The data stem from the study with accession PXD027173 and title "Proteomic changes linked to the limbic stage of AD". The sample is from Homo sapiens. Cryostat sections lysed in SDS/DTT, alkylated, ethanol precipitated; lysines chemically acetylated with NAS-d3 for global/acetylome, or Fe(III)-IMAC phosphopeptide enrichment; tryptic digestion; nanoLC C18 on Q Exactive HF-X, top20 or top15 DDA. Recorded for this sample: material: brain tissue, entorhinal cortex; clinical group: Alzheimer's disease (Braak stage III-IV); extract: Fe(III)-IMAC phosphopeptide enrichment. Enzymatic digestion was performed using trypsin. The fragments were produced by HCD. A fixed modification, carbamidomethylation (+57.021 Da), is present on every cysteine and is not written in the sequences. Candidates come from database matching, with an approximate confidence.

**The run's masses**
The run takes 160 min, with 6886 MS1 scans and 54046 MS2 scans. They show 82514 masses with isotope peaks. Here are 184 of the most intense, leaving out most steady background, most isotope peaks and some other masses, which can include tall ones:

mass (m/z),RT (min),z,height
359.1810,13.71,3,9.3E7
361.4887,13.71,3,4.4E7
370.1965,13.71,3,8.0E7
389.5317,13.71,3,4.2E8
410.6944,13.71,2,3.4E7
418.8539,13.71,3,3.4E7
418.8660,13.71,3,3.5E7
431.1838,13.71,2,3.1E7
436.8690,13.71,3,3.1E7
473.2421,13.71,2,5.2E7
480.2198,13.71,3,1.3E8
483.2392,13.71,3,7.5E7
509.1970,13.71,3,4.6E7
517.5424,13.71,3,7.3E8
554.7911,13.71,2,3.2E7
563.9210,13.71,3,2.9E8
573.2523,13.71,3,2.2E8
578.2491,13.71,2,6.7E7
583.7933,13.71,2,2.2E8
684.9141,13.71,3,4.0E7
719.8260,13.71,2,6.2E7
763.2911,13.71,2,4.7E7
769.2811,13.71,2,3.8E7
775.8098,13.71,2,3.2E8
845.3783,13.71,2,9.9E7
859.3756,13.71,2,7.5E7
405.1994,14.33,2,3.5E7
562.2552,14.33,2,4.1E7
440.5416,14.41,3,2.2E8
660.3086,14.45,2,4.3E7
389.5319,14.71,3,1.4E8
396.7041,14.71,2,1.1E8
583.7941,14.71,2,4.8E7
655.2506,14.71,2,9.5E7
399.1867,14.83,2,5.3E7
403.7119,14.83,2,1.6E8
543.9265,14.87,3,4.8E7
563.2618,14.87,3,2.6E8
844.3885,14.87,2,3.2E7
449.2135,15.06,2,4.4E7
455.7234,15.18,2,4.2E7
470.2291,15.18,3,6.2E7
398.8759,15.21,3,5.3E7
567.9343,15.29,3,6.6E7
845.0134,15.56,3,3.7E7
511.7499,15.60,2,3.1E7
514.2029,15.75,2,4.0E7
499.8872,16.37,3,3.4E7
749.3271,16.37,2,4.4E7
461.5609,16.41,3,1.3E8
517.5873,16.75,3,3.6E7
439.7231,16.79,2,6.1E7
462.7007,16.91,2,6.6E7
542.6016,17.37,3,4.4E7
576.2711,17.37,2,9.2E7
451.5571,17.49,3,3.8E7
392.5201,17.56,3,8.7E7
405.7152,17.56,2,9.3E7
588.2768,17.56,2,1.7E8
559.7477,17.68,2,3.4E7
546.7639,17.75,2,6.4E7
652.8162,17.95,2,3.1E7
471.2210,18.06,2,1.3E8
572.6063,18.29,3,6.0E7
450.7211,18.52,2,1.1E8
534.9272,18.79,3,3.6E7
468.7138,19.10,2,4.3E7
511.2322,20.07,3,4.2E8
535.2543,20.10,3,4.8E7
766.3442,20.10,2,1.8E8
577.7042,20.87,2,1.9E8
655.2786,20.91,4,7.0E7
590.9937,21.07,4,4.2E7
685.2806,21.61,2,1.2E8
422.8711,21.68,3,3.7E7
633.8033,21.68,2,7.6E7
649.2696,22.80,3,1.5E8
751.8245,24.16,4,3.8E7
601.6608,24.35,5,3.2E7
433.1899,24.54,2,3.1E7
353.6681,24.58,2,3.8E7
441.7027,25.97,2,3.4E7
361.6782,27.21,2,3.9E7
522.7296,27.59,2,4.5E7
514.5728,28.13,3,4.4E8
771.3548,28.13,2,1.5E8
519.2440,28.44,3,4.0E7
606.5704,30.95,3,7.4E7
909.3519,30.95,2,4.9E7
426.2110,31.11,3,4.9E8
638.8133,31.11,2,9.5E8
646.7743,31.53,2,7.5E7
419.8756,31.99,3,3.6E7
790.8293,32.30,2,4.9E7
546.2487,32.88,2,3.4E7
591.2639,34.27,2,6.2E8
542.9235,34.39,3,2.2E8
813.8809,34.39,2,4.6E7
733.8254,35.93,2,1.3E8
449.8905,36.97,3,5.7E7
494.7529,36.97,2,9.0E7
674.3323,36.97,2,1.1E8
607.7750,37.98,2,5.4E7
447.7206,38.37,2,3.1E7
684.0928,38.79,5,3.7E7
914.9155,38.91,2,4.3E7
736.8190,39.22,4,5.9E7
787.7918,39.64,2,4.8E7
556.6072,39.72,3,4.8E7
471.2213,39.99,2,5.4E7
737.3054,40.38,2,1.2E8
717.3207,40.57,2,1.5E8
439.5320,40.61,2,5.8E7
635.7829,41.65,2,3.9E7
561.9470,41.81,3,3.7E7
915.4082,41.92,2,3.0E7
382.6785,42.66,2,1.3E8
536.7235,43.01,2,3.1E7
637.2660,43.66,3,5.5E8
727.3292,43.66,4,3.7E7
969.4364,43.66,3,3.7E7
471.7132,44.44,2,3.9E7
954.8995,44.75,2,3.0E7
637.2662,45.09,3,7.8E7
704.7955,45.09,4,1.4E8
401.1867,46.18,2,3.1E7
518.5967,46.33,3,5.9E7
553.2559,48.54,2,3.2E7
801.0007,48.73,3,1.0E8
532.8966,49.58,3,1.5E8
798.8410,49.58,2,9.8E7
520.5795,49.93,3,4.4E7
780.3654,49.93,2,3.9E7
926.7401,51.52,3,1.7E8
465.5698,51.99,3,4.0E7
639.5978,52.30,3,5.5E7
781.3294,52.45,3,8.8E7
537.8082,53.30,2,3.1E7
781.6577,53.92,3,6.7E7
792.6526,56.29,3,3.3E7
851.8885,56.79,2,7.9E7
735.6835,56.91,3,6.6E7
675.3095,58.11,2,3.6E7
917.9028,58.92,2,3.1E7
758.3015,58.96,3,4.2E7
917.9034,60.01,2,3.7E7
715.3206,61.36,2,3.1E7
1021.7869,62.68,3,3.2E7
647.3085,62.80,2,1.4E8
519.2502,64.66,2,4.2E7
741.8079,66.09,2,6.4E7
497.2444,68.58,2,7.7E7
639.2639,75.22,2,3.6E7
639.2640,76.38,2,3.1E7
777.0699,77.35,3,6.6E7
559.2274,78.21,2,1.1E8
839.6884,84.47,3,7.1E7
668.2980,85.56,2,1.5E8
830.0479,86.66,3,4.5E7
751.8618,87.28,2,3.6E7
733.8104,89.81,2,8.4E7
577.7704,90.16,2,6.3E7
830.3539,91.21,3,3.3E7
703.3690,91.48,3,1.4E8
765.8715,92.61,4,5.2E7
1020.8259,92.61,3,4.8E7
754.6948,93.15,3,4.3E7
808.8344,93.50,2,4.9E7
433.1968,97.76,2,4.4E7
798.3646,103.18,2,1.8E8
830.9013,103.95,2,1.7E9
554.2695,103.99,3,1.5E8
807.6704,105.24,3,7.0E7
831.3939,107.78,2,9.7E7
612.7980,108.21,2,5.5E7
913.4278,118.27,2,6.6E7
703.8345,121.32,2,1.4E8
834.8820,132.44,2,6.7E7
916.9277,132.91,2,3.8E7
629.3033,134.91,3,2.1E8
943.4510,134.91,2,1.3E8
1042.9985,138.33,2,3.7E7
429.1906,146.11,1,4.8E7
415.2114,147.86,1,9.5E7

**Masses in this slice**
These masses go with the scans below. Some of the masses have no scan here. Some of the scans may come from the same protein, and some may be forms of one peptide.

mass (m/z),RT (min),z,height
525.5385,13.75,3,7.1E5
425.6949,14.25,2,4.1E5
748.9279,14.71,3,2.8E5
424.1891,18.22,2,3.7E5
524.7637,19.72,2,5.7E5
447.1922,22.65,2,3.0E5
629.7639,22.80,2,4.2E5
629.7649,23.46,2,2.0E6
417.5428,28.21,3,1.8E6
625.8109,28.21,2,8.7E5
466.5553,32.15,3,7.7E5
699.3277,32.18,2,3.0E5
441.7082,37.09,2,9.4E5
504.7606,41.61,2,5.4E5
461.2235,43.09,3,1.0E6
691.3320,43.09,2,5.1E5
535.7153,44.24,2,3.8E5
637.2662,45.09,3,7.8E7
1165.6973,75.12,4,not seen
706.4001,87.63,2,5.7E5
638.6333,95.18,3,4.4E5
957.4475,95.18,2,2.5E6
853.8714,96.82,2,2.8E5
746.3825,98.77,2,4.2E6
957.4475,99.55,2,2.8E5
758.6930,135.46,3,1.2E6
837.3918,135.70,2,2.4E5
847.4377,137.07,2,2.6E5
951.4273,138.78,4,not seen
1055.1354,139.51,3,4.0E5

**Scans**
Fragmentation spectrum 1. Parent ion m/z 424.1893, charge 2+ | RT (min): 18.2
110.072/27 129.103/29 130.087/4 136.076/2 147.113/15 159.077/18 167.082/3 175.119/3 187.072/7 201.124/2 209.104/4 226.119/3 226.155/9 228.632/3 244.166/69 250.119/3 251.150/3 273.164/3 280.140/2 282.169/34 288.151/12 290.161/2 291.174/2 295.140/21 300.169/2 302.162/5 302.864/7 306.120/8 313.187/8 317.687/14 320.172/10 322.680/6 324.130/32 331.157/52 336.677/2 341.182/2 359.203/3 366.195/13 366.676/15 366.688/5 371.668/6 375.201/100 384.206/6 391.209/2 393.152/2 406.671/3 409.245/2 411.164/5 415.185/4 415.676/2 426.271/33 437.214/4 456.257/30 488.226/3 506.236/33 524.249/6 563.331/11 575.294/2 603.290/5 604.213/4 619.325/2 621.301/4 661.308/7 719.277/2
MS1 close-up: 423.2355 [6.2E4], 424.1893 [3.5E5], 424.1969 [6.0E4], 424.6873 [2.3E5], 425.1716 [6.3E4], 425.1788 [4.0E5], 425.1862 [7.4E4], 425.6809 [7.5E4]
Candidate: DAHLS[Phospho]PK (confidence 0.99)
From: Adenylate cyclase type 9 (ADCY9, O60503)
Annotation: 147.113 y(1) | 244.166 y(2) | 411.164 y(3) | 524.249 y(4) | 661.308 y(5) | 331.157 y(5) 2+ | 366.676 y(6) 2+ | 187.072 b(2) | 324.130 b(3) | 437.214 b(4) | 604.213 b(5) | 129.103 y(1)-H2O | 130.087 y(1)-NH3 | 226.155 y(2)-H2O | 313.187 y(3)-H3PO4 | 393.152 y(3)-H2O | 426.271 y(4)-H3PO4 | 563.331 y(5)-H3PO4 | 282.169 y(5)-H3PO4 2+ | 317.687 y(6)-H3PO4 2+ | 306.120 b(3)-H2O | 506.236 b(5)-H3PO4 | 603.290 b(6)-H3PO4 | 159.077 a(2) | 375.201 parent-H3PO4 2+ | 415.185 parent-H2O 2+ | 415.676 parent-NH3 2+ | 209.104 internal-AH | 251.150 internal-HL | 110.072 Imm-H

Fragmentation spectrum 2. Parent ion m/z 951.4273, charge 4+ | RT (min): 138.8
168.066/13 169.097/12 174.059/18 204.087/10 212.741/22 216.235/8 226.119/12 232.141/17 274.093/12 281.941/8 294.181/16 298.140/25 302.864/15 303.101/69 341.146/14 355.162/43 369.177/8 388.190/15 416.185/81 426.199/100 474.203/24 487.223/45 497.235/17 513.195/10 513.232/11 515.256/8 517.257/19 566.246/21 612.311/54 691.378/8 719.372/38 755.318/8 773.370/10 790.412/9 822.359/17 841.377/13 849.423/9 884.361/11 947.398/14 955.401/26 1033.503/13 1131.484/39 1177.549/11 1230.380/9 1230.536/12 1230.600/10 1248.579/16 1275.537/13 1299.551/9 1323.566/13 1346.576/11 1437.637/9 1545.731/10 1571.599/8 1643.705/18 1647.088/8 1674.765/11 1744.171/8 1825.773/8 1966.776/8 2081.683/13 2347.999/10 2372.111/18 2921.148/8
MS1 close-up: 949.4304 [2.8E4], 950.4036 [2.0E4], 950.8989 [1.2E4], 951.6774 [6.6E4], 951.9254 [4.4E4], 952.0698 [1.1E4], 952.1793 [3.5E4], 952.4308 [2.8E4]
Candidate: [Acetyl]-MEIAPQEAPPVPGADGDIEEAPAEAGSPSPAS[Phospho]PPADGR (confidence 0.90)
From: Protein phosphatase 1 regulatory subunit 37 (PPP1R37, O75864)
Annotation: 232.141 y(2) | 515.256 y(5) | 612.311 y(6) | 947.398 y(9) | 474.203 y(9) 2+ | 1131.484 y(11) | 566.246 y(11) 2+ | 1275.537 y(13) | 1346.576 y(14) | 1643.705 y(17) | 822.359 y(17) 2+ | 1299.551 y(27) 2+ | 174.059 b(1) | 303.101 b(2) | 416.185 b(3) | 487.223 b(4) | 841.377 b(7) | 1545.731 b(15) | 849.423 y(9)-H3PO4 | 1033.503 y(11)-H3PO4 | 517.257 y(11)-H3PO4 2+ | 773.370 y(17)-H3PO4 2+ | 1825.773 y(19)-H2O | 1437.637 y(30)-NH3 2+ | 388.190 a(3) | 169.097 internal-AP | 226.119 internal-PQ | 294.181 internal-PPV | 298.140 internal-EAP | 341.146 internal-PGAD | 355.162 internal-PQE | 369.177 internal-EAPA | 426.199 internal-APQE | 513.195 internal-PGADGD | 513.232 internal-PAEAGS

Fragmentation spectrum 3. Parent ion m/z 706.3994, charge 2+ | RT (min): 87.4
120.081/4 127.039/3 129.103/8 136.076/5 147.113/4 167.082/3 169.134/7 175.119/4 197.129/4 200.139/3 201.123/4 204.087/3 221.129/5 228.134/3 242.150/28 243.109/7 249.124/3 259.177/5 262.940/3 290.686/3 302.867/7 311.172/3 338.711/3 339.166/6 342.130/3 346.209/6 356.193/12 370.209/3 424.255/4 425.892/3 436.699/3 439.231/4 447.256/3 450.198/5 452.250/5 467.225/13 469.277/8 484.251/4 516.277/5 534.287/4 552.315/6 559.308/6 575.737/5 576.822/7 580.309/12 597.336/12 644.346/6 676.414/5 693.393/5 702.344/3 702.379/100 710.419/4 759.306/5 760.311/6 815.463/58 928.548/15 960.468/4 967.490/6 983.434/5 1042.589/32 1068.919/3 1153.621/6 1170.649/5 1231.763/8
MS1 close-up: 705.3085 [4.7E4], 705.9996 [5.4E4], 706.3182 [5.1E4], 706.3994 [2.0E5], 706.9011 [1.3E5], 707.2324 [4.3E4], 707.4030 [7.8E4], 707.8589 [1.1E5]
Candidate: GALQNIIPASTGAAK (confidence 0.99)
From: Glyceraldehyde-3-phosphate dehydrogenase (GAPDH, P04406)
Annotation: 147.113 y(1) | 346.209 y(4) | 447.256 y(5) | 534.287 y(6) | 702.379 y(8) | 815.463 y(9) | 928.548 y(10) | 1042.589 y(11) | 1170.649 y(12) | 242.150 b(3) | 370.209 b(4) | 484.251 b(5) | 597.336 b(6) | 710.419 b(7) | 129.103 y(1)-H2O | 200.139 y(2)-H2O | 201.123 y(2)-NH3 | 516.277 y(6)-H2O | 1153.621 y(12)-NH3 | 576.822 y(12)-H2O 2+ | 467.225 b(5)-NH3 | 580.309 b(6)-NH3 | 693.393 b(7)-NH3 | 228.134 internal-NI | 243.109 internal-QN | 356.193 internal-LQN | 469.277 internal-LQNI

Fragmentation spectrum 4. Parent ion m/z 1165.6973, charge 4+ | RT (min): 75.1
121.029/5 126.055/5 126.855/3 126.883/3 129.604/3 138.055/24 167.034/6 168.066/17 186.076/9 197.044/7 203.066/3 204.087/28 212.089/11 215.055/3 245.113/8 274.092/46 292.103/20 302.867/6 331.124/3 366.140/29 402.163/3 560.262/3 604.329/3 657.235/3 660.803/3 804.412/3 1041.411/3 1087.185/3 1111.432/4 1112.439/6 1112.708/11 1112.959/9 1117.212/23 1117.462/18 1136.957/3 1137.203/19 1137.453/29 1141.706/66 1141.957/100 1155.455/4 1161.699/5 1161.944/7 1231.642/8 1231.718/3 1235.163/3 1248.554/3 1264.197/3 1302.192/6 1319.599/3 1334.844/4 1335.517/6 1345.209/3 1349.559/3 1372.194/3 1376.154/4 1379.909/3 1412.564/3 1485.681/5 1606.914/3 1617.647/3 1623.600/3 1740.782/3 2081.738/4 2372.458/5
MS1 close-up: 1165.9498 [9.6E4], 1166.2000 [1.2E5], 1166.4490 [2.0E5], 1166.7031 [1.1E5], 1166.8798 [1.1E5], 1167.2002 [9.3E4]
Candidate: not identified

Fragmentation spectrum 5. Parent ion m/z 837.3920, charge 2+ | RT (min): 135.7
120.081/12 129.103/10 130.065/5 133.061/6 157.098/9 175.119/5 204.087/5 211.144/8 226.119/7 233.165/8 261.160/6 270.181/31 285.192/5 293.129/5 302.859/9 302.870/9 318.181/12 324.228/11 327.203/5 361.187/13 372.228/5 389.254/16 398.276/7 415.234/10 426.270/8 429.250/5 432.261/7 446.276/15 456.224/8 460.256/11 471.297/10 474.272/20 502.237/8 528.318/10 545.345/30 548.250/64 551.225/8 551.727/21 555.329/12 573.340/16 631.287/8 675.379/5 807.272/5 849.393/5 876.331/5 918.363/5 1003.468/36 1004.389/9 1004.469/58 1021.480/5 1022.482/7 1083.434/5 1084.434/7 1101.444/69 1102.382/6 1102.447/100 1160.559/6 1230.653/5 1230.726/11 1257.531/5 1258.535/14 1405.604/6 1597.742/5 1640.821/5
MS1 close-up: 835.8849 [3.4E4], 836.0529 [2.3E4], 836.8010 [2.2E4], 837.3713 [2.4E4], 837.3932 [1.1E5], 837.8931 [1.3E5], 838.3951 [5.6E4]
Candidate: GVLFGVPGAFT[Phospho]PGCSK (confidence 0.99)
From: Peroxiredoxin-5, mitochondrial (PRDX5, P30044)
Annotation: 548.250 y(5) | 876.331 y(7) | 1004.389 y(9) | 1101.444 y(10) | 551.225 y(10) 2+ | 1257.531 y(12) | 157.098 b(2) | 270.181 b(3) | 474.272 b(5) | 573.340 b(6) | 631.287 y(6)-H3PO4 | 849.393 y(8)-H3PO4 | 1003.468 y(10)-H3PO4 | 1083.434 y(10)-H2O | 502.237 y(10)-H3PO4 2+ | 555.329 b(6)-H2O | 129.103 a(2) | 446.276 a(5) | 545.345 a(6) | 226.119 internal-PGA | 318.181 internal-LFG | 120.081 Imm-F | 1084.434 y(10)-H2O isotope

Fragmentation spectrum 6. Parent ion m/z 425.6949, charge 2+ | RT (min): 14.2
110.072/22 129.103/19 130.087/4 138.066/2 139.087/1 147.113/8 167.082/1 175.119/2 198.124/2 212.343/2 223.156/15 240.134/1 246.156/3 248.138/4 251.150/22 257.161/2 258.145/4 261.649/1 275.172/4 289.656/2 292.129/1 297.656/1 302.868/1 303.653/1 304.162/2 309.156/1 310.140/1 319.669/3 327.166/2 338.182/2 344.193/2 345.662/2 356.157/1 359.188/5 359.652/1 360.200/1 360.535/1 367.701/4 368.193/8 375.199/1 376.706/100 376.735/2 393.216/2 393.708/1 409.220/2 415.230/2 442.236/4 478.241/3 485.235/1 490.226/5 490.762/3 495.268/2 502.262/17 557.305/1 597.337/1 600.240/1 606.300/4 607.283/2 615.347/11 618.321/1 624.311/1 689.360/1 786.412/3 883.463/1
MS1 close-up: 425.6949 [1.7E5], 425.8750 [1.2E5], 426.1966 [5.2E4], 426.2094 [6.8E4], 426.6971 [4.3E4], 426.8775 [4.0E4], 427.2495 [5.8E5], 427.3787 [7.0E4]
Candidate: HLSAS[Phospho]QK (confidence 0.99)
From: Cytochrome c oxidase subunit 4 isoform 1, mitochondrial (COX4I1, P13073)
Annotation: 147.113 y(1) | 275.172 y(2) | 600.240 y(5) | 251.150 b(2) | 338.182 b(3) | 409.220 b(4) | 129.103 y(1)-H2O | 130.087 y(1)-NH3 | 257.161 y(2)-H2O | 258.145 y(2)-NH3 | 344.193 y(3)-H3PO4 | 415.230 y(4)-H3PO4 | 502.262 y(5)-H3PO4 | 615.347 y(6)-H3PO4 | 478.241 b(5)-H3PO4 | 606.300 b(6)-H3PO4 | 303.653 b(6)-H3PO4 2+ | 223.156 a(2) | 376.706 parent-H3PO4 2+ | 110.072 Imm-H

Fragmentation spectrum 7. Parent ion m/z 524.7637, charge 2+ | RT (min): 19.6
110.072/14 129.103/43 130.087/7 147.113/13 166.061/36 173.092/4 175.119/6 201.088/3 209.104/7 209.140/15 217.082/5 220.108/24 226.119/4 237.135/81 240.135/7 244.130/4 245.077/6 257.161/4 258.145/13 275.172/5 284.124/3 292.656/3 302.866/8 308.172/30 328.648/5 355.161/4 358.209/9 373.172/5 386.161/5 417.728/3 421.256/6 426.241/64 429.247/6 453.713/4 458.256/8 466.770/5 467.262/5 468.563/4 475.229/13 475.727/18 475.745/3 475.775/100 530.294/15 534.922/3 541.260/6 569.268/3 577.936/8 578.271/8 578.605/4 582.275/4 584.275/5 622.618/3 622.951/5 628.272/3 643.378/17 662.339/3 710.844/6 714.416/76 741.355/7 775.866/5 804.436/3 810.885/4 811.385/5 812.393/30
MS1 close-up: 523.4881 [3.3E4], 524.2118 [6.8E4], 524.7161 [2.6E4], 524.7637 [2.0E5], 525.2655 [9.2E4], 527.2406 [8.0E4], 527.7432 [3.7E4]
Candidate: VHAITAT[Phospho]QK (confidence 0.85) or VHAIT[Phospho]ATQK (confidence 0.10)
Too few site-determining ions to place the modification firmly.
From: Glyceraldehyde-3-phosphate dehydrogenase (GAPDH, P04406)
Annotation under the best match: 147.113 y(1) | 275.172 y(2) | 628.272 y(5) | 741.355 y(6) | 812.393 y(7) | 475.229 y(8) 2+ | 237.135 b(2) | 308.172 b(3) | 421.256 b(4) | 129.103 y(1)-H2O | 130.087 y(1)-NH3 | 257.161 y(2)-H2O | 258.145 y(2)-NH3 | 358.209 y(3)-H3PO4 | 429.247 y(4)-H3PO4 | 530.294 y(5)-H3PO4 | 643.378 y(6)-H3PO4 | 714.416 y(7)-H3PO4 | 426.241 y(8)-H3PO4 2+ | 804.436 b(8)-H3PO4 | 209.140 a(2) | 475.775 parent-H3PO4 2+ | 173.092 internal-TA | 209.104 internal-HA | 110.072 Imm-H

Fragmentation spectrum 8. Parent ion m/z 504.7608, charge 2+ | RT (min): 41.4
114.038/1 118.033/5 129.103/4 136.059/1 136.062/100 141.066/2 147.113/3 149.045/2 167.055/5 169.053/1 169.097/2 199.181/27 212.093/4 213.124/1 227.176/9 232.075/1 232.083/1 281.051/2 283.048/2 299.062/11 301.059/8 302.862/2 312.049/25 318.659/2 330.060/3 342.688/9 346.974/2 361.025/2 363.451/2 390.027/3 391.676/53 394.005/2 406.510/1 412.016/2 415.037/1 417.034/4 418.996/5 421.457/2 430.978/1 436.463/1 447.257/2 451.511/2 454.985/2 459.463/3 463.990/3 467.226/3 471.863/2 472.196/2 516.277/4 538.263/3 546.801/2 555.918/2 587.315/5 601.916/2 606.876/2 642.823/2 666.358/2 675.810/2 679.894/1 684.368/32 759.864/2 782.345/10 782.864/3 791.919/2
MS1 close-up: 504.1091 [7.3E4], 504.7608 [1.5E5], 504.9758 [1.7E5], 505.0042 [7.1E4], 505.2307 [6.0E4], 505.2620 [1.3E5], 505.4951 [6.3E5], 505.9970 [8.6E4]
Candidate: IIPAS[Phospho]TGAAK (confidence 0.95)
From: Glyceraldehyde-3-phosphate dehydrogenase (GAPDH, P04406) (or a close relative)
Annotation: 147.113 y(1) | 447.257 y(5) | 782.345 y(8) | 391.676 y(8) 2+ | 227.176 b(2) | 129.103 y(1)-H2O | 516.277 y(6)-H3PO4 | 587.315 y(7)-H3PO4 | 684.368 y(8)-H3PO4 | 342.688 y(8)-H3PO4 2+ | 199.181 a(2)

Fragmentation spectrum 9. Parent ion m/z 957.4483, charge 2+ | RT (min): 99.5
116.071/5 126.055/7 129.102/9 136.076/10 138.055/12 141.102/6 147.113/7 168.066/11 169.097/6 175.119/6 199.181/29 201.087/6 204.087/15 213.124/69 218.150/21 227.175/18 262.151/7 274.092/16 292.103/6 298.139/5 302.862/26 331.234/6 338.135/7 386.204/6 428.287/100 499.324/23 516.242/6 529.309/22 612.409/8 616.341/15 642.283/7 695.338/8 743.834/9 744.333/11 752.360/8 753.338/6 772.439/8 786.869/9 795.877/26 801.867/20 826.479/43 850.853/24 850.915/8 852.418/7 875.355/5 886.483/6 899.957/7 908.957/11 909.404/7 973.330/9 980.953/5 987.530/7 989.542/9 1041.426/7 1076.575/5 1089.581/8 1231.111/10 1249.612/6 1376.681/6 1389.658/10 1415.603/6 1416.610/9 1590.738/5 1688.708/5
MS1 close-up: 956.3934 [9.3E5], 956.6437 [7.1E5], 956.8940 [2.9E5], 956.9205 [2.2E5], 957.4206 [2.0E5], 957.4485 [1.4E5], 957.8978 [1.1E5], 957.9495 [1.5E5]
Candidate: IISNAS[Phospho]CTTNCLAPLAK (confidence 0.75) or IISNASCT[Phospho]TNCLAPLAK (confidence 0.20)
Too few site-determining ions to place the modification firmly.
From: Glyceraldehyde-3-phosphate dehydrogenase (GAPDH, P04406)
Annotation under the best match: 147.113 y(1) | 218.150 y(2) | 331.234 y(3) | 428.287 y(4) | 499.324 y(5) | 612.409 y(6) | 772.439 y(7) | 886.483 y(8) | 987.530 y(9) | 1415.603 y(12) | 227.175 b(2) | 129.102 y(1)-H2O | 199.181 a(2) | 386.204 internal-ISNA | 1416.610 y(12) isotope

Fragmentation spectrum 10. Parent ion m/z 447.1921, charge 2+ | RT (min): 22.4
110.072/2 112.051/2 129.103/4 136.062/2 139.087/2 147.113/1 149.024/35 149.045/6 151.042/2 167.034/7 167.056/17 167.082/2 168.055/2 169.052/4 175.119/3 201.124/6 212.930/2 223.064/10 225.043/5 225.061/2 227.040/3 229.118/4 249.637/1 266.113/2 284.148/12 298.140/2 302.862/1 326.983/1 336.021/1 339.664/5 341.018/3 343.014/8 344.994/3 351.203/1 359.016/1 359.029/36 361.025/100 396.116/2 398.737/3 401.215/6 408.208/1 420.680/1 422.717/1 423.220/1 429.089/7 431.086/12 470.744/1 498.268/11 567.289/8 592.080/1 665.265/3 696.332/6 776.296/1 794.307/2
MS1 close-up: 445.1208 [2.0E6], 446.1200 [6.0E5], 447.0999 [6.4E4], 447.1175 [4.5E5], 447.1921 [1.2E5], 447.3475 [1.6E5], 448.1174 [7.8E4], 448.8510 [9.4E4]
Candidate: VES[Phospho]PPER (confidence 0.99)
From: Protein phosphatase 1 regulatory subunit 37 (PPP1R37, O75864)
Annotation: 175.119 y(1) | 401.215 y(3) | 498.268 y(4) | 249.637 y(4) 2+ | 665.265 y(5) | 794.307 y(6) | 229.118 b(2) | 396.116 b(3) | 567.289 y(5)-H3PO4 | 284.148 y(5)-H3PO4 2+ | 696.332 y(6)-H3PO4 | 776.296 y(6)-H2O | 298.140 b(3)-H3PO4 | 201.124 a(2)

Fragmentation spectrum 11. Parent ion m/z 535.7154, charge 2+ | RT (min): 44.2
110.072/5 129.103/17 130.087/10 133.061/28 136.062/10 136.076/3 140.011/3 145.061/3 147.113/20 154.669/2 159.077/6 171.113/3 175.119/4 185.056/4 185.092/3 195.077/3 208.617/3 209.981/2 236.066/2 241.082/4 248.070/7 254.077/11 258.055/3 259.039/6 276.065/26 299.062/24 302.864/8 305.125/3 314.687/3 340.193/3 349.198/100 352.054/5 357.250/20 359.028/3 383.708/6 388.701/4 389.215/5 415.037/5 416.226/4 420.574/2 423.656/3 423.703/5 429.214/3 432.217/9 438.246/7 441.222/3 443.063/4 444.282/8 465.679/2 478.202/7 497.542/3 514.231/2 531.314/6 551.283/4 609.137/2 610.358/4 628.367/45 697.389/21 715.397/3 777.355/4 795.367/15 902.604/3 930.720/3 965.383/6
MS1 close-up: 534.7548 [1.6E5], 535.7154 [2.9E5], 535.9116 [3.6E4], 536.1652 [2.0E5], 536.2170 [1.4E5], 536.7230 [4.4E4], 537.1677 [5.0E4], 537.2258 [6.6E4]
Candidate: DCS[Phospho]PSSPLK (confidence 0.99)
From: DmX-like protein 1 (DMXL1, Q9Y485)
Annotation: 147.113 y(1) | 357.250 y(3) | 444.282 y(4) | 531.314 y(5) | 628.367 y(6) | 314.687 y(6) 2+ | 795.367 y(7) | 478.202 y(8) 2+ | 276.065 b(2) | 443.063 b(3) | 129.103 y(1)-H2O | 130.087 y(1)-NH3 | 610.358 y(6)-H2O | 697.389 y(7)-H3PO4 | 777.355 y(7)-H2O | 349.198 y(7)-H3PO4 2+ | 429.214 y(8)-H3PO4 2+ | 258.055 b(2)-H2O | 609.137 b(5)-H2O | 248.070 a(2) | 185.092 internal-PS

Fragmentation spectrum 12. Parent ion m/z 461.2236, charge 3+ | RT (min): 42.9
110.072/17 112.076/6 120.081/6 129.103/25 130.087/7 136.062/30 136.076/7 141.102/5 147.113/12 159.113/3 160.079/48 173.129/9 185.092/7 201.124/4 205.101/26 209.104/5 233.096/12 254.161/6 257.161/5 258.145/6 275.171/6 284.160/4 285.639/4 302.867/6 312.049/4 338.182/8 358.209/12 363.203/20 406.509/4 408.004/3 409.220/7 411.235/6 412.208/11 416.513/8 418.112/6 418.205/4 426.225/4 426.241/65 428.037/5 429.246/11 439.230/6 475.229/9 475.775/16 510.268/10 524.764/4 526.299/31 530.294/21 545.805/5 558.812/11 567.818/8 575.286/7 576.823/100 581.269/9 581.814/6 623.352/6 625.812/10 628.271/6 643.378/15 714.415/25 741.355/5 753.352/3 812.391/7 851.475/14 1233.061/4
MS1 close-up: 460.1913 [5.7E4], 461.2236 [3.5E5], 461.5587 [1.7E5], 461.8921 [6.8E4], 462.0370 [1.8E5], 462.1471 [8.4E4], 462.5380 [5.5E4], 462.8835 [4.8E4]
Against scan 7, this peptide measures about 333.14 Da heavier. Recurring here: scan 7's y(1), y(2), y(5), y(6), y(7) and y(8) 2+.
Candidate: MTTVHAITAT[Phospho]QK (confidence 0.85) or MTTVHAIT[Phospho]ATQK (confidence 0.15)
Too few site-determining ions to place the modification firmly.
From: Glyceraldehyde-3-phosphate dehydrogenase (GAPDH, P04406)
Annotation under the best match: 147.113 y(1) | 275.171 y(2) | 628.271 y(5) | 741.355 y(6) | 812.391 y(7) | 475.229 y(8) 2+ | 524.764 y(9) 2+ | 575.286 y(10) 2+ | 625.812 y(11) 2+ | 233.096 b(2) | 285.639 b(5) 2+ | 129.103 y(1)-H2O | 130.087 y(1)-NH3 | 257.161 y(2)-H2O | 258.145 y(2)-NH3 | 358.209 y(3)-H3PO4 | 429.246 y(4)-H3PO4 | 530.294 y(5)-H3PO4 | 643.378 y(6)-H3PO4 | 714.415 y(7)-H3PO4 | 851.475 y(8)-H3PO4 | 426.241 y(8)-H3PO4 2+ | 475.775 y(9)-H3PO4 2+ | 526.299 y(10)-H3PO4 2+ | 576.823 y(11)-H3PO4 2+ | 205.101 a(2) | 173.129 internal-TV-CO | 201.124 internal-TV | 209.104 internal-HA | 338.182 internal-TVH | 409.220 internal-TVHA | 439.230 internal-TTVH | 110.072 Imm-H

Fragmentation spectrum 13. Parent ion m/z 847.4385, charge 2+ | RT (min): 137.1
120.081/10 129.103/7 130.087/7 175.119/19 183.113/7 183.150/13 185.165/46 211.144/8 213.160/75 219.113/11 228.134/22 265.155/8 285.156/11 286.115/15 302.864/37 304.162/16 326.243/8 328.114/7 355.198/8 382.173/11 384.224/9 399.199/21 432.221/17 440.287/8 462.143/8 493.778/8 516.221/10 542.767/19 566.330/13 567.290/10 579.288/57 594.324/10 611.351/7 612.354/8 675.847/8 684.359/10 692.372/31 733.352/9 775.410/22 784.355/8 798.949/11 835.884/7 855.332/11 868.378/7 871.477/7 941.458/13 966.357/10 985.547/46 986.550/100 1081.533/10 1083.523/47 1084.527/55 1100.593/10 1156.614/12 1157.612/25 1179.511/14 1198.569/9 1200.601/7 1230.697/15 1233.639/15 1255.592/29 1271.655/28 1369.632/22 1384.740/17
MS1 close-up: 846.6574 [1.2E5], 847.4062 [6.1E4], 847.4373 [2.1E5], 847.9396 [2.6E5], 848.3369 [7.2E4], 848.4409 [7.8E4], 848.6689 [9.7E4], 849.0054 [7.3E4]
Candidate: LVINGNPIT[Phospho]IFQER (confidence 0.99)
From: Glyceraldehyde-3-phosphate dehydrogenase (GAPDH, P04406)
Annotation: 175.119 y(1) | 304.162 y(2) | 432.221 y(3) | 579.288 y(4) | 692.372 y(5) | 1083.523 y(8) | 213.160 b(2) | 326.243 b(3) | 440.287 b(4) | 611.351 b(6) | 775.410 y(6)-H3PO4 | 985.547 y(8)-H3PO4 | 1156.614 y(10)-H3PO4 | 594.324 b(6)-NH3 | 185.165 a(2) | 285.156 internal-ING | 286.115 internal-NGN | 384.224 internal-VING | 399.199 internal-INGN | 120.081 Imm-F | 1084.527 y(8) isotope

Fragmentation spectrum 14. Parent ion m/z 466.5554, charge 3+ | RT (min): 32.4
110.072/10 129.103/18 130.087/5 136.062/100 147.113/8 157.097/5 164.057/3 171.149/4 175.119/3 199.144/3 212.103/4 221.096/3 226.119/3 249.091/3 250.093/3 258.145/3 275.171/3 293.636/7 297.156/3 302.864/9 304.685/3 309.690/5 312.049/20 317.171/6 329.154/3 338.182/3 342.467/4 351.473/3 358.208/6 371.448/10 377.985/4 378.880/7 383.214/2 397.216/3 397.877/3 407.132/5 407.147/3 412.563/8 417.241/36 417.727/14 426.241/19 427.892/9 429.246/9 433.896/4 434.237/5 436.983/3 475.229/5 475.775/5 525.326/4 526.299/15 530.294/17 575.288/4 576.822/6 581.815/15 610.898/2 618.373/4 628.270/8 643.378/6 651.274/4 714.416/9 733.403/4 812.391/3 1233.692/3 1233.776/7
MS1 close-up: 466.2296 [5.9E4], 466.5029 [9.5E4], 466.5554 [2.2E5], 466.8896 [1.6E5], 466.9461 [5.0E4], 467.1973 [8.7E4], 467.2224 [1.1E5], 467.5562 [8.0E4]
Against scan 12, the neutral mass is about 16.00 Da heavier. The peaks in common include scan 12's y(1), y(2), y(5), y(7), y(8) 2+ and y(10) 2+. Shifted by that mass, divided by the ion's charge: that scan's b(2) to 249.091, b(5) 2+ to 293.636.
Candidate: M[Oxidation]TTVHAITAT[Phospho]QK (confidence 0.90) or M[Oxidation]TTVHAIT[Phospho]ATQK (confidence 0.10)
Too few site-determining ions to place the modification firmly.
From: Glyceraldehyde-3-phosphate dehydrogenase (GAPDH, P04406)
Annotation under the best match: 147.113 y(1) | 275.171 y(2) | 628.270 y(5) | 812.391 y(7) | 475.229 y(8) 2+ | 575.288 y(10) 2+ | 249.091 b(2) | 293.636 b(5) 2+ | 329.154 b(6) 2+ | 129.103 y(1)-H2O | 130.087 y(1)-NH3 | 258.145 y(2)-NH3 | 358.208 y(3)-H3PO4 | 429.246 y(4)-H3PO4 | 530.294 y(5)-H3PO4 | 643.378 y(6)-H3PO4 | 714.416 y(7)-H3PO4 | 426.241 y(8)-H3PO4 2+ | 475.775 y(9)-H3PO4 2+ | 526.299 y(10)-H3PO4 2+ | 576.822 y(11)-H3PO4 2+ | 221.096 a(2) | 433.896 parent-H3PO4 3+ | 338.182 internal-TVH | 110.072 Imm-H

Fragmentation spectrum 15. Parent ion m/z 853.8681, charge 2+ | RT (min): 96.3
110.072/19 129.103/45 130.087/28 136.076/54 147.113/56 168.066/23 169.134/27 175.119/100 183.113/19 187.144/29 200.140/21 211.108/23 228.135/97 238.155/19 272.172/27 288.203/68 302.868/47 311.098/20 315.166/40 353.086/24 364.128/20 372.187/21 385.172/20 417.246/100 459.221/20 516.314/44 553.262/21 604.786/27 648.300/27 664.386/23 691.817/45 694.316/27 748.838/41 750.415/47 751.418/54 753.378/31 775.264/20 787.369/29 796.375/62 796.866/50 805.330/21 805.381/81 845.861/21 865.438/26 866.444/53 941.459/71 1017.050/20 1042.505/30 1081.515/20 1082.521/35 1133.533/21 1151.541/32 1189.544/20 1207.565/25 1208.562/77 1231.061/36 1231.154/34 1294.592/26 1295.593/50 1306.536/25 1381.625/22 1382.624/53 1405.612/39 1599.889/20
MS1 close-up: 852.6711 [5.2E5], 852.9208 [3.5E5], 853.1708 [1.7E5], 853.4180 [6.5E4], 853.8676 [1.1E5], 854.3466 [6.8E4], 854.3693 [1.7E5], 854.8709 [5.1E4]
Candidate: LNSSGS[Phospho]SEDSFVEIR (confidence 0.90) or LNSSGSS[Phospho]EDSFVEIR (confidence 0.05)
Too few site-determining ions to place the modification firmly.
From: Optineurin (OPTN, Q96CV9)
Annotation under the best match: 175.119 y(1) | 288.203 y(2) | 417.246 y(3) | 516.314 y(4) | 750.415 y(6) | 865.438 y(7) | 1081.515 y(9) | 228.135 b(2) | 315.166 b(3) | 459.221 b(5) | 1207.565 y(11)-H3PO4 | 1294.592 y(12)-H3PO4 | 1381.625 y(13)-H3PO4 | 211.108 b(2)-NH3 | 385.172 b(4)-NH3 | 200.140 a(2)

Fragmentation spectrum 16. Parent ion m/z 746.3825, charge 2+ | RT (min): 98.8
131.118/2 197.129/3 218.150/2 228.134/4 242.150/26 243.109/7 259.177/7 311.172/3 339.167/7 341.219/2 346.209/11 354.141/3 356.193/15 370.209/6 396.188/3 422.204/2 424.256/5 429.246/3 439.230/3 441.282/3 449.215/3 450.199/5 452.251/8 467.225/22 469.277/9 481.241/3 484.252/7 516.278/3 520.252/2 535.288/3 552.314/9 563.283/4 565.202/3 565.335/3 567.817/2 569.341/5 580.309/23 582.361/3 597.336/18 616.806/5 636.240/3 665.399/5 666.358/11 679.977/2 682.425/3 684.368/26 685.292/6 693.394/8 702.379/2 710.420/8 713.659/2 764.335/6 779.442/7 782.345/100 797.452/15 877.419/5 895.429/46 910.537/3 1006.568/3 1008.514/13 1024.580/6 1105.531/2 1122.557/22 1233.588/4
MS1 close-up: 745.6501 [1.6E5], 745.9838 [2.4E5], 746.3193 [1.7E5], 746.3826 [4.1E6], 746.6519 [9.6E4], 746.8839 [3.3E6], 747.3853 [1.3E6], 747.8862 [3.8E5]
Relative to scan 3, the neutral mass is about 79.97 Da heavier. Shared peaks include scan 3's b(3), b(4), b(5), b(6), b(7) and y(4). Moved by the same mass: that scan's y(8) to 782.345, y(9) to 895.429, y(10) to 1008.514, y(11) to 1122.557.
Candidate: GALQNIIPAST[Phospho]GAAK (confidence 0.60) or GALQNIIPAS[Phospho]TGAAK (confidence 0.40)
Too few site-determining ions to place the modification firmly.
From: Glyceraldehyde-3-phosphate dehydrogenase (GAPDH, P04406)
Annotation under the best match: 218.150 y(2) | 346.209 y(4) | 685.292 y(7) | 782.345 y(8) | 895.429 y(9) | 1008.514 y(10) | 1122.557 y(11) | 242.150 b(3) | 370.209 b(4) | 484.252 b(5) | 597.336 b(6) | 710.420 b(7) | 429.246 y(5)-H3PO4 | 516.278 y(6)-H3PO4 | 684.368 y(8)-H3PO4 | 764.335 y(8)-H2O | 797.452 y(9)-H3PO4 | 877.419 y(9)-H2O | 910.537 y(10)-H3PO4 | 1024.580 y(11)-H3PO4 | 1105.531 y(11)-NH3 | 1233.588 y(12)-NH3 | 616.806 y(12)-H2O 2+ | 467.225 b(5)-NH3 | 580.309 b(6)-NH3 | 693.394 b(7)-NH3 | 569.341 a(6) | 682.425 a(7) | 228.134 internal-NI | 243.109 internal-QN | 341.219 internal-NII | 356.193 internal-LQN | 469.277 internal-LQNI | 565.202 internal-PAST[Phospho]GA

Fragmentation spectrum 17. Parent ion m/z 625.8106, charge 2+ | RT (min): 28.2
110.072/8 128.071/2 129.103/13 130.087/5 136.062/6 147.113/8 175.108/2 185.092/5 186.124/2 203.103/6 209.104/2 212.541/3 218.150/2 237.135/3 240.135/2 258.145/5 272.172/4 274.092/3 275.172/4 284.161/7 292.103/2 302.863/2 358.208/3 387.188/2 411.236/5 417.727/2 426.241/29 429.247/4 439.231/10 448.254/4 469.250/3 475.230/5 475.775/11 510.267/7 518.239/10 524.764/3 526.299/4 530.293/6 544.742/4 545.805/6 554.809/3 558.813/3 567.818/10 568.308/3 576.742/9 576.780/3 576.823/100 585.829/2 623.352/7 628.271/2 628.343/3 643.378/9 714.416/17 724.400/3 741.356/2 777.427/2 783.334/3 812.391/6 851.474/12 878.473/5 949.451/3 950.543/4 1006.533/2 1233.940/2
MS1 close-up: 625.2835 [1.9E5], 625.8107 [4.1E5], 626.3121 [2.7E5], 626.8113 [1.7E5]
Compared with scan 12, the neutral mass is about 131.04 Da lighter. Shared peaks include that scan's y(1), y(2), y(5), y(6), y(7), y(8) 2+ and y(9) 2+.
Candidate: TTVHAITAT[Phospho]QK (confidence 0.95)
From: Glyceraldehyde-3-phosphate dehydrogenase (GAPDH, P04406)
Annotation: 147.113 y(1) | 275.172 y(2) | 628.271 y(5) | 741.356 y(6) | 812.391 y(7) | 949.451 y(8) | 475.230 y(8) 2+ | 524.764 y(9) 2+ | 203.103 b(2) | 439.231 b(4) | 510.267 b(5) | 623.352 b(6) | 724.400 b(7) | 129.103 y(1)-H2O | 130.087 y(1)-NH3 | 258.145 y(2)-NH3 | 358.208 y(3)-H3PO4 | 429.247 y(4)-H3PO4 | 530.293 y(5)-H3PO4 | 643.378 y(6)-H3PO4 | 714.416 y(7)-H3PO4 | 851.474 y(8)-H3PO4 | 426.241 y(8)-H3PO4 2+ | 950.543 y(9)-H3PO4 | 475.775 y(9)-H3PO4 2+ | 526.299 y(10)-H3PO4 2+ | 185.092 b(2)-H2O | 284.161 b(3)-H2O | 777.427 b(8)-H2O | 878.473 b(9)-H3PO4 | 1006.533 b(10)-H3PO4 | 175.108 a(2) | 411.236 a(4) | 576.823 parent-H3PO4 2+ | 209.104 internal-HA | 237.135 internal-VH | 110.072 Imm-H

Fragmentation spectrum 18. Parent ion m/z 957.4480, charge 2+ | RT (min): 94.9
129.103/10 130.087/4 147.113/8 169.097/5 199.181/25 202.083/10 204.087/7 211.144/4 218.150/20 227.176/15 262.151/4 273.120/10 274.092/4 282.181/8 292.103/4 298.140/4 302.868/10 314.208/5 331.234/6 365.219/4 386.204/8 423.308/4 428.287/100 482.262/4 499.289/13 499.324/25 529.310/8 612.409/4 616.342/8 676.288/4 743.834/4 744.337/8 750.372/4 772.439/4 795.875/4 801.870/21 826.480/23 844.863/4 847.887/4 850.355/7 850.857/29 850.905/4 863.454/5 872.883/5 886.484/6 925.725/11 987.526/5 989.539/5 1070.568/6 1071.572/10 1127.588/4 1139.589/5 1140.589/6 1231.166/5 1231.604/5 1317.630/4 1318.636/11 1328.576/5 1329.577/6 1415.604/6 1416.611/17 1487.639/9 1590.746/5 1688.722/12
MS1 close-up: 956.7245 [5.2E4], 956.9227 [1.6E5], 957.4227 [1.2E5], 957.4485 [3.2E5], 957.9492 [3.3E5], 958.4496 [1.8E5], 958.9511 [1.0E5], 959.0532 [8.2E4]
Candidate: IISNASCT[Phospho]TNCLAPLAK (confidence 0.90) or IISNASCTT[Phospho]NCLAPLAK (confidence 0.05)
Too few site-determining ions to place the modification firmly.
From: Glyceraldehyde-3-phosphate dehydrogenase (GAPDH, P04406)
Annotation under the best match: 147.113 y(1) | 218.150 y(2) | 331.234 y(3) | 428.287 y(4) | 499.324 y(5) | 612.409 y(6) | 772.439 y(7) | 886.484 y(8) | 987.526 y(9) | 1328.576 y(11) | 1415.604 y(12) | 227.176 b(2) | 314.208 b(3) | 499.289 b(5) | 129.103 y(1)-H2O | 130.087 y(1)-NH3 | 1070.568 y(10)-H3PO4 | 1317.630 y(12)-H3PO4 | 482.262 b(5)-NH3 | 199.181 a(2) | 169.097 internal-AP | 202.083 internal-SN | 211.144 internal-PL | 273.120 internal-SNA | 282.181 internal-LAP | 386.204 internal-ISNA | 1329.577 y(11) isotope

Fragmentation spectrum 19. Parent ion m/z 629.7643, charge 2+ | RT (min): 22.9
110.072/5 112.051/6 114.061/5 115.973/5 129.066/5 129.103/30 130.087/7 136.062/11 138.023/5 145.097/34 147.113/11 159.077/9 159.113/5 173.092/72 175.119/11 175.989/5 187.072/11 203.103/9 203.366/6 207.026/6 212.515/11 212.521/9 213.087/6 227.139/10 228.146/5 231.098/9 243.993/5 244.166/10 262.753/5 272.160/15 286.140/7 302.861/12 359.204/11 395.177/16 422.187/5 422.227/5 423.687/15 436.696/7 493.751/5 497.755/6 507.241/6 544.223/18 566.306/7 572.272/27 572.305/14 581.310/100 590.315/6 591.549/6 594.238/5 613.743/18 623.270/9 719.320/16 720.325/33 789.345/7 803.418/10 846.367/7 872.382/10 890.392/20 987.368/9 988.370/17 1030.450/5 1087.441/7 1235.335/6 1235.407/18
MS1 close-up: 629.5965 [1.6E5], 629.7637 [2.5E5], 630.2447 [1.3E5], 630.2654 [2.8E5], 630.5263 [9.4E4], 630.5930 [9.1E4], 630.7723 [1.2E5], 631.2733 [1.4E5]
Candidate: TAVTS[Phospho]PDGSSEK (confidence 0.75) or TAVT[Phospho]SPDGSSEK (confidence 0.15)
Too few site-determining ions to place the modification firmly.
From: DmX-like protein 1 (DMXL1, Q9Y485)
Annotation under the best match: 147.113 y(1) | 507.241 y(5) | 719.320 y(7) | 987.368 y(9) | 173.092 b(2) | 272.160 b(3) | 129.103 y(1)-H2O | 130.087 y(1)-NH3 | 145.097 a(2) | 244.166 a(3)

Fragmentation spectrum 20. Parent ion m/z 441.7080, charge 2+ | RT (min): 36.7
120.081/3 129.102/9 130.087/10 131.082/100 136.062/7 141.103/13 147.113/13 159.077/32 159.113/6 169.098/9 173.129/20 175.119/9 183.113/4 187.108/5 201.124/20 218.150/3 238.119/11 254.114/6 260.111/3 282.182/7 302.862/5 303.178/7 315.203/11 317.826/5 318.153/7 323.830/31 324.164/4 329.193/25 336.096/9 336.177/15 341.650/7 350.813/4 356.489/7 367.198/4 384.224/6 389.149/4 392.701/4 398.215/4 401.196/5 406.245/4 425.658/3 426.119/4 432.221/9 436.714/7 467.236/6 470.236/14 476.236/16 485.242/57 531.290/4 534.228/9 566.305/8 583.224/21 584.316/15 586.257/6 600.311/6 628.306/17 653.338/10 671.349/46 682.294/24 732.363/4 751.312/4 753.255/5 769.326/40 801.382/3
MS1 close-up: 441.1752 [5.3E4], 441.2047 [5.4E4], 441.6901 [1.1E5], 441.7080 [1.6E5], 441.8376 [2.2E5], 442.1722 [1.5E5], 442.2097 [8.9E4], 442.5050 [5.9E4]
Candidate: ISVSS[Phospho]PGR (confidence 0.85) or ISVS[Phospho]SPGR (confidence 0.10)
Too few site-determining ions to place the modification firmly.
From: Protein phosphatase 1 regulatory subunit 37 (PPP1R37, O75864)
Annotation under the best match: 175.119 y(1) | 329.193 y(3) | 583.224 y(5) | 682.294 y(6) | 341.650 y(6) 2+ | 769.326 y(7) | 201.124 b(2) | 398.215 y(4)-H3PO4 | 485.242 y(5)-H3PO4 | 584.316 y(6)-H3PO4 | 671.349 y(7)-H3PO4 | 751.312 y(7)-H2O | 336.177 y(7)-H3PO4 2+ | 183.113 b(2)-H2O | 282.182 b(3)-H2O | 173.129 a(2)

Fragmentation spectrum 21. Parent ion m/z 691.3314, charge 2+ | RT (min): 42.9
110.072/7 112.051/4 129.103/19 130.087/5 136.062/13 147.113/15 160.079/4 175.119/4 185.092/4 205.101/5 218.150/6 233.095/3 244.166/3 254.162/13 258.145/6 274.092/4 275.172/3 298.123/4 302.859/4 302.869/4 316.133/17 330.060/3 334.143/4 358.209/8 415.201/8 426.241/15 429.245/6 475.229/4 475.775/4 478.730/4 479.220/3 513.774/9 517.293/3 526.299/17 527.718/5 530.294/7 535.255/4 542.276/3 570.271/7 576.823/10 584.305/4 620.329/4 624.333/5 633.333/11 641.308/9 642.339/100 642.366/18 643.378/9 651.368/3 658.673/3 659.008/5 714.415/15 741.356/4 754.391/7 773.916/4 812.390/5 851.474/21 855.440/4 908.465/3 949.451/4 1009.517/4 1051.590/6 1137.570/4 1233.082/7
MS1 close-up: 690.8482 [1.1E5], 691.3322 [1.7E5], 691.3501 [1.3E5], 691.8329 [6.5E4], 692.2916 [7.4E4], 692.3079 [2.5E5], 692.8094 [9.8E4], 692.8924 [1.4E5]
The same neutral mass as scan 12, in a different charge state and at about the same time. Shared peaks include that scan's b(2), y(1), y(2), y(6), y(7) and y(8) 2+.
Candidate: MTTVHAITAT[Phospho]QK (confidence 0.98)
From: Glyceraldehyde-3-phosphate dehydrogenase (GAPDH, P04406)
Annotation: 147.113 y(1) | 275.172 y(2) | 741.356 y(6) | 812.390 y(7) | 949.451 y(8) | 475.229 y(8) 2+ | 233.095 b(2) | 334.143 b(3) | 570.271 b(5) | 641.308 b(6) | 754.391 b(7) | 855.440 b(8) | 129.103 y(1)-H2O | 130.087 y(1)-NH3 | 258.145 y(2)-NH3 | 358.209 y(3)-H3PO4 | 429.245 y(4)-H3PO4 | 530.294 y(5)-H3PO4 | 643.378 y(6)-H3PO4 | 714.415 y(7)-H3PO4 | 851.474 y(8)-H3PO4 | 426.241 y(8)-H3PO4 2+ | 475.775 y(9)-H3PO4 2+ | 1051.590 y(10)-H3PO4 | 526.299 y(10)-H3PO4 2+ | 576.823 y(11)-H3PO4 2+ | 316.133 b(3)-H2O | 415.201 b(4)-H2O | 908.465 b(9)-H2O | 1009.517 b(10)-H3PO4 | 1137.570 b(11)-H3PO4 | 205.101 a(2) | 542.276 a(5) | 642.339 parent-H3PO4 2+ | 110.072 Imm-H

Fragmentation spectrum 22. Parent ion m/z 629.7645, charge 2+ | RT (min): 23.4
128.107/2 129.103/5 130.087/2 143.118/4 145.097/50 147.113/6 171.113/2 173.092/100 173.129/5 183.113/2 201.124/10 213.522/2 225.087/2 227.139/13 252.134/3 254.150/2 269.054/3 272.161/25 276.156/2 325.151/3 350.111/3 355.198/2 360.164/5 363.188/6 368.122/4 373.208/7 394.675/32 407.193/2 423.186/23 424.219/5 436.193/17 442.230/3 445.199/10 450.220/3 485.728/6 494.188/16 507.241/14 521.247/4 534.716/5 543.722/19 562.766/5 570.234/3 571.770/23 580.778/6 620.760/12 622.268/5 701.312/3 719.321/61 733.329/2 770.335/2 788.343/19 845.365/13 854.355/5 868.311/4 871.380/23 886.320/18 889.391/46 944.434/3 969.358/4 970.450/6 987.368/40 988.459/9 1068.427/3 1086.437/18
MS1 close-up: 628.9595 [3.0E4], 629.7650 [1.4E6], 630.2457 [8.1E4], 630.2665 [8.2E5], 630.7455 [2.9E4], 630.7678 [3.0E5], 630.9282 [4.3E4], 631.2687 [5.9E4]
Candidate: TAVTS[Phospho]PDGSSEK (confidence 0.99)
From: DmX-like protein 1 (DMXL1, Q9Y485)
Annotation: 147.113 y(1) | 276.156 y(2) | 363.188 y(3) | 450.220 y(4) | 507.241 y(5) | 622.268 y(6) | 719.321 y(7) | 360.164 y(7) 2+ | 886.320 y(8) | 987.368 y(9) | 494.188 y(9) 2+ | 1086.437 y(10) | 543.722 y(10) 2+ | 173.092 b(2) | 272.161 b(3) | 373.208 b(4) | 129.103 y(1)-H2O | 130.087 y(1)-NH3 | 701.312 y(7)-H2O | 788.343 y(8)-H3PO4 | 868.311 y(8)-H2O | 394.675 y(8)-H3PO4 2+ | 889.391 y(9)-H3PO4 | 969.358 y(9)-H2O | 445.199 y(9)-H3PO4 2+ | 988.459 y(10)-H3PO4 | 1068.427 y(10)-H2O | 534.716 y(10)-H2O 2+ | 570.234 y(11)-H2O 2+ | 254.150 b(3)-H2O | 355.198 b(4)-H2O | 442.230 b(5)-H3PO4 | 145.097 a(2) | 580.778 parent-H3PO4 2+ | 620.760 parent-H2O 2+ | 143.118 internal-AV-CO | 171.113 internal-AV | 173.129 internal-VT-CO | 183.113 internal-VT-H2O | 201.124 internal-VT | 269.054 internal-TS[Phospho] | 350.111 internal-VTS[Phospho]-H2O | 368.122 internal-VTS[Phospho]

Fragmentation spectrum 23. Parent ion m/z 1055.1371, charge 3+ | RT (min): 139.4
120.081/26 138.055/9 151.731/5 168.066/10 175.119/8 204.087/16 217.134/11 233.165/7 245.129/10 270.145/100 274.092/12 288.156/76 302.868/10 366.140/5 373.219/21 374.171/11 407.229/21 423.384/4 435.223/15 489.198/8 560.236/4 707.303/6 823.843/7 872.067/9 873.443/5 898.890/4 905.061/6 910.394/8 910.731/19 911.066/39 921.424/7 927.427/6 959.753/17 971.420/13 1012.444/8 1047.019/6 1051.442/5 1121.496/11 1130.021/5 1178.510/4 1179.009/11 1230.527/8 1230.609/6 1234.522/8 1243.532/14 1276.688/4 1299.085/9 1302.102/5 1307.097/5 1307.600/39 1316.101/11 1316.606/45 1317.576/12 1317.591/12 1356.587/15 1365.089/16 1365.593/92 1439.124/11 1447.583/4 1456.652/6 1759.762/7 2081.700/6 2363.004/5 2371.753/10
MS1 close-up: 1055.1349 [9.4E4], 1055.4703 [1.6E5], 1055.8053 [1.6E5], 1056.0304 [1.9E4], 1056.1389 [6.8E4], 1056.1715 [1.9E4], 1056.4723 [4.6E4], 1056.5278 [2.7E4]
Candidate: SSLFPFEDAFLDDSHGDQALSSGLSS[Phospho]PTR (confidence 0.30) or SSLFPFEDAFLDDSHGDQALS[Phospho]SGLSSPTR (confidence 0.20) or SSLFPFEDAFLDDSHGDQALSSGLS[Phospho]SPTR (confidence 0.05) or SSLFPFEDAFLDDSHGDQALSS[Phospho]GLSSPTR (confidence 0.05)
Too few site-determining ions to place the modification firmly.
From: Isoform 2 of Cytoplasmic polyadenylation element-binding protein 3 (CPEB3, Q8NE35-2), if the peptide is right
Annotation under the best match: 175.119 y(1) | 373.219 y(3) | 971.420 y(9) | 1178.510 y(22) 2+ | 1365.089 y(25) 2+ | 288.156 b(3) | 435.223 b(4) | 873.443 y(9)-H3PO4 | 1234.522 y(23)-NH3 2+ | 1316.101 y(25)-H3PO4 2+ | 1356.587 y(25)-NH3 2+ | 270.145 b(3)-H2O | 407.229 a(4) | 374.171 internal-PFE | 489.198 internal-PFED | 560.236 internal-PFEDA | 707.303 internal-PFEDAF | 120.081 Imm-F | 1179.009 y(22) 2+ isotope

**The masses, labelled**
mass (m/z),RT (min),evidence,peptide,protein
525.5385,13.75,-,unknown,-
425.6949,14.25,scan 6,HLSAS[Phospho]QK,COX4I1
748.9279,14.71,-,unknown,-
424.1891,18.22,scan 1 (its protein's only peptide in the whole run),DAHLS[Phospho]PK,ADCY9 (rests on one peptide)
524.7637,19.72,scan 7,VHAITAT[Phospho]QK (site uncertain),GAPDH
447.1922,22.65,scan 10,VES[Phospho]PPER,PPP1R37
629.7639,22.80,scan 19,TAVTS[Phospho]PDGSSEK (site uncertain),DMXL1
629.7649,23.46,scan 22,TAVTS[Phospho]PDGSSEK,DMXL1
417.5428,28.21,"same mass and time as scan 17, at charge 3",TTVHAITAT[Phospho]QK,GAPDH
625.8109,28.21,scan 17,TTVHAITAT[Phospho]QK,GAPDH
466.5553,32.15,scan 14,M[Oxidation]TTVHAITAT[Phospho]QK (site uncertain),GAPDH
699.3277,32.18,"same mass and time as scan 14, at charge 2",M[Oxidation]TTVHAITAT[Phospho]QK (site uncertain),GAPDH
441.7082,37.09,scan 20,ISVSS[Phospho]PGR (site uncertain),PPP1R37
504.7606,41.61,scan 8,IIPAS[Phospho]TGAAK,GAPDH (or a close relative)
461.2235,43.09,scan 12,MTTVHAITAT[Phospho]QK (site uncertain),GAPDH
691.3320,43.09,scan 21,MTTVHAITAT[Phospho]QK,GAPDH
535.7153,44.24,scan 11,DCS[Phospho]PSSPLK,DMXL1
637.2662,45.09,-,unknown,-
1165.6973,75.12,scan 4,unknown,-
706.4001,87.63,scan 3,GALQNIIPASTGAAK,GAPDH
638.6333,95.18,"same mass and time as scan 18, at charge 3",IISNASCT[Phospho]TNCLAPLAK (site uncertain),GAPDH
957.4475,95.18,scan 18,IISNASCT[Phospho]TNCLAPLAK (site uncertain),GAPDH
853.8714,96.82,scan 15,LNSSGS[Phospho]SEDSFVEIR (site uncertain),OPTN
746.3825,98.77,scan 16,GALQNIIPAST[Phospho]GAAK (site uncertain),GAPDH
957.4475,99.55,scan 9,IISNAS[Phospho]CTTNCLAPLAK (site uncertain),GAPDH
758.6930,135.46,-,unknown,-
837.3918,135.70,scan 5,GVLFGVPGAFT[Phospho]PGCSK,PRDX5
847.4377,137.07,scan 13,LVINGNPIT[Phospho]IFQER,GAPDH
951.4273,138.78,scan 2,[Acetyl]-MEIAPQEAPPVPGADGDIEEAPAEAGSPSPAS[Phospho]PPADGR,PPP1R37
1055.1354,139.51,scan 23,SSLFPFEDAFLDDSHGDQALSSGLSS[Phospho]PTR (only a guess),"CPEB3, if the peptide is right"

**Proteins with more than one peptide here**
- Scans 2, 10 and 20: 3 peptides of Protein phosphatase 1 regulatory subunit 37 (PPP1R37, O75864). These scans cover residues 1-38, 557-564 and 574-580 of its 691 residues.
- Scans 3, 7, 8, 9, 12, 13, 14, 16, 17, 18 and 21: 7 peptides of Glyceraldehyde-3-phosphate dehydrogenase (GAPDH, P04406). These scans cover residues 67-80, 146-162, 175-186 and 201-215 of its 335 residues. 1 of the peptides could also come from a close relative.
- Scans 11, 19 and 22: 2 peptides of DmX-like protein 1 (DMXL1, Q9Y485). These scans cover residues 204-215 and 1903-1911 of its 3027 residues.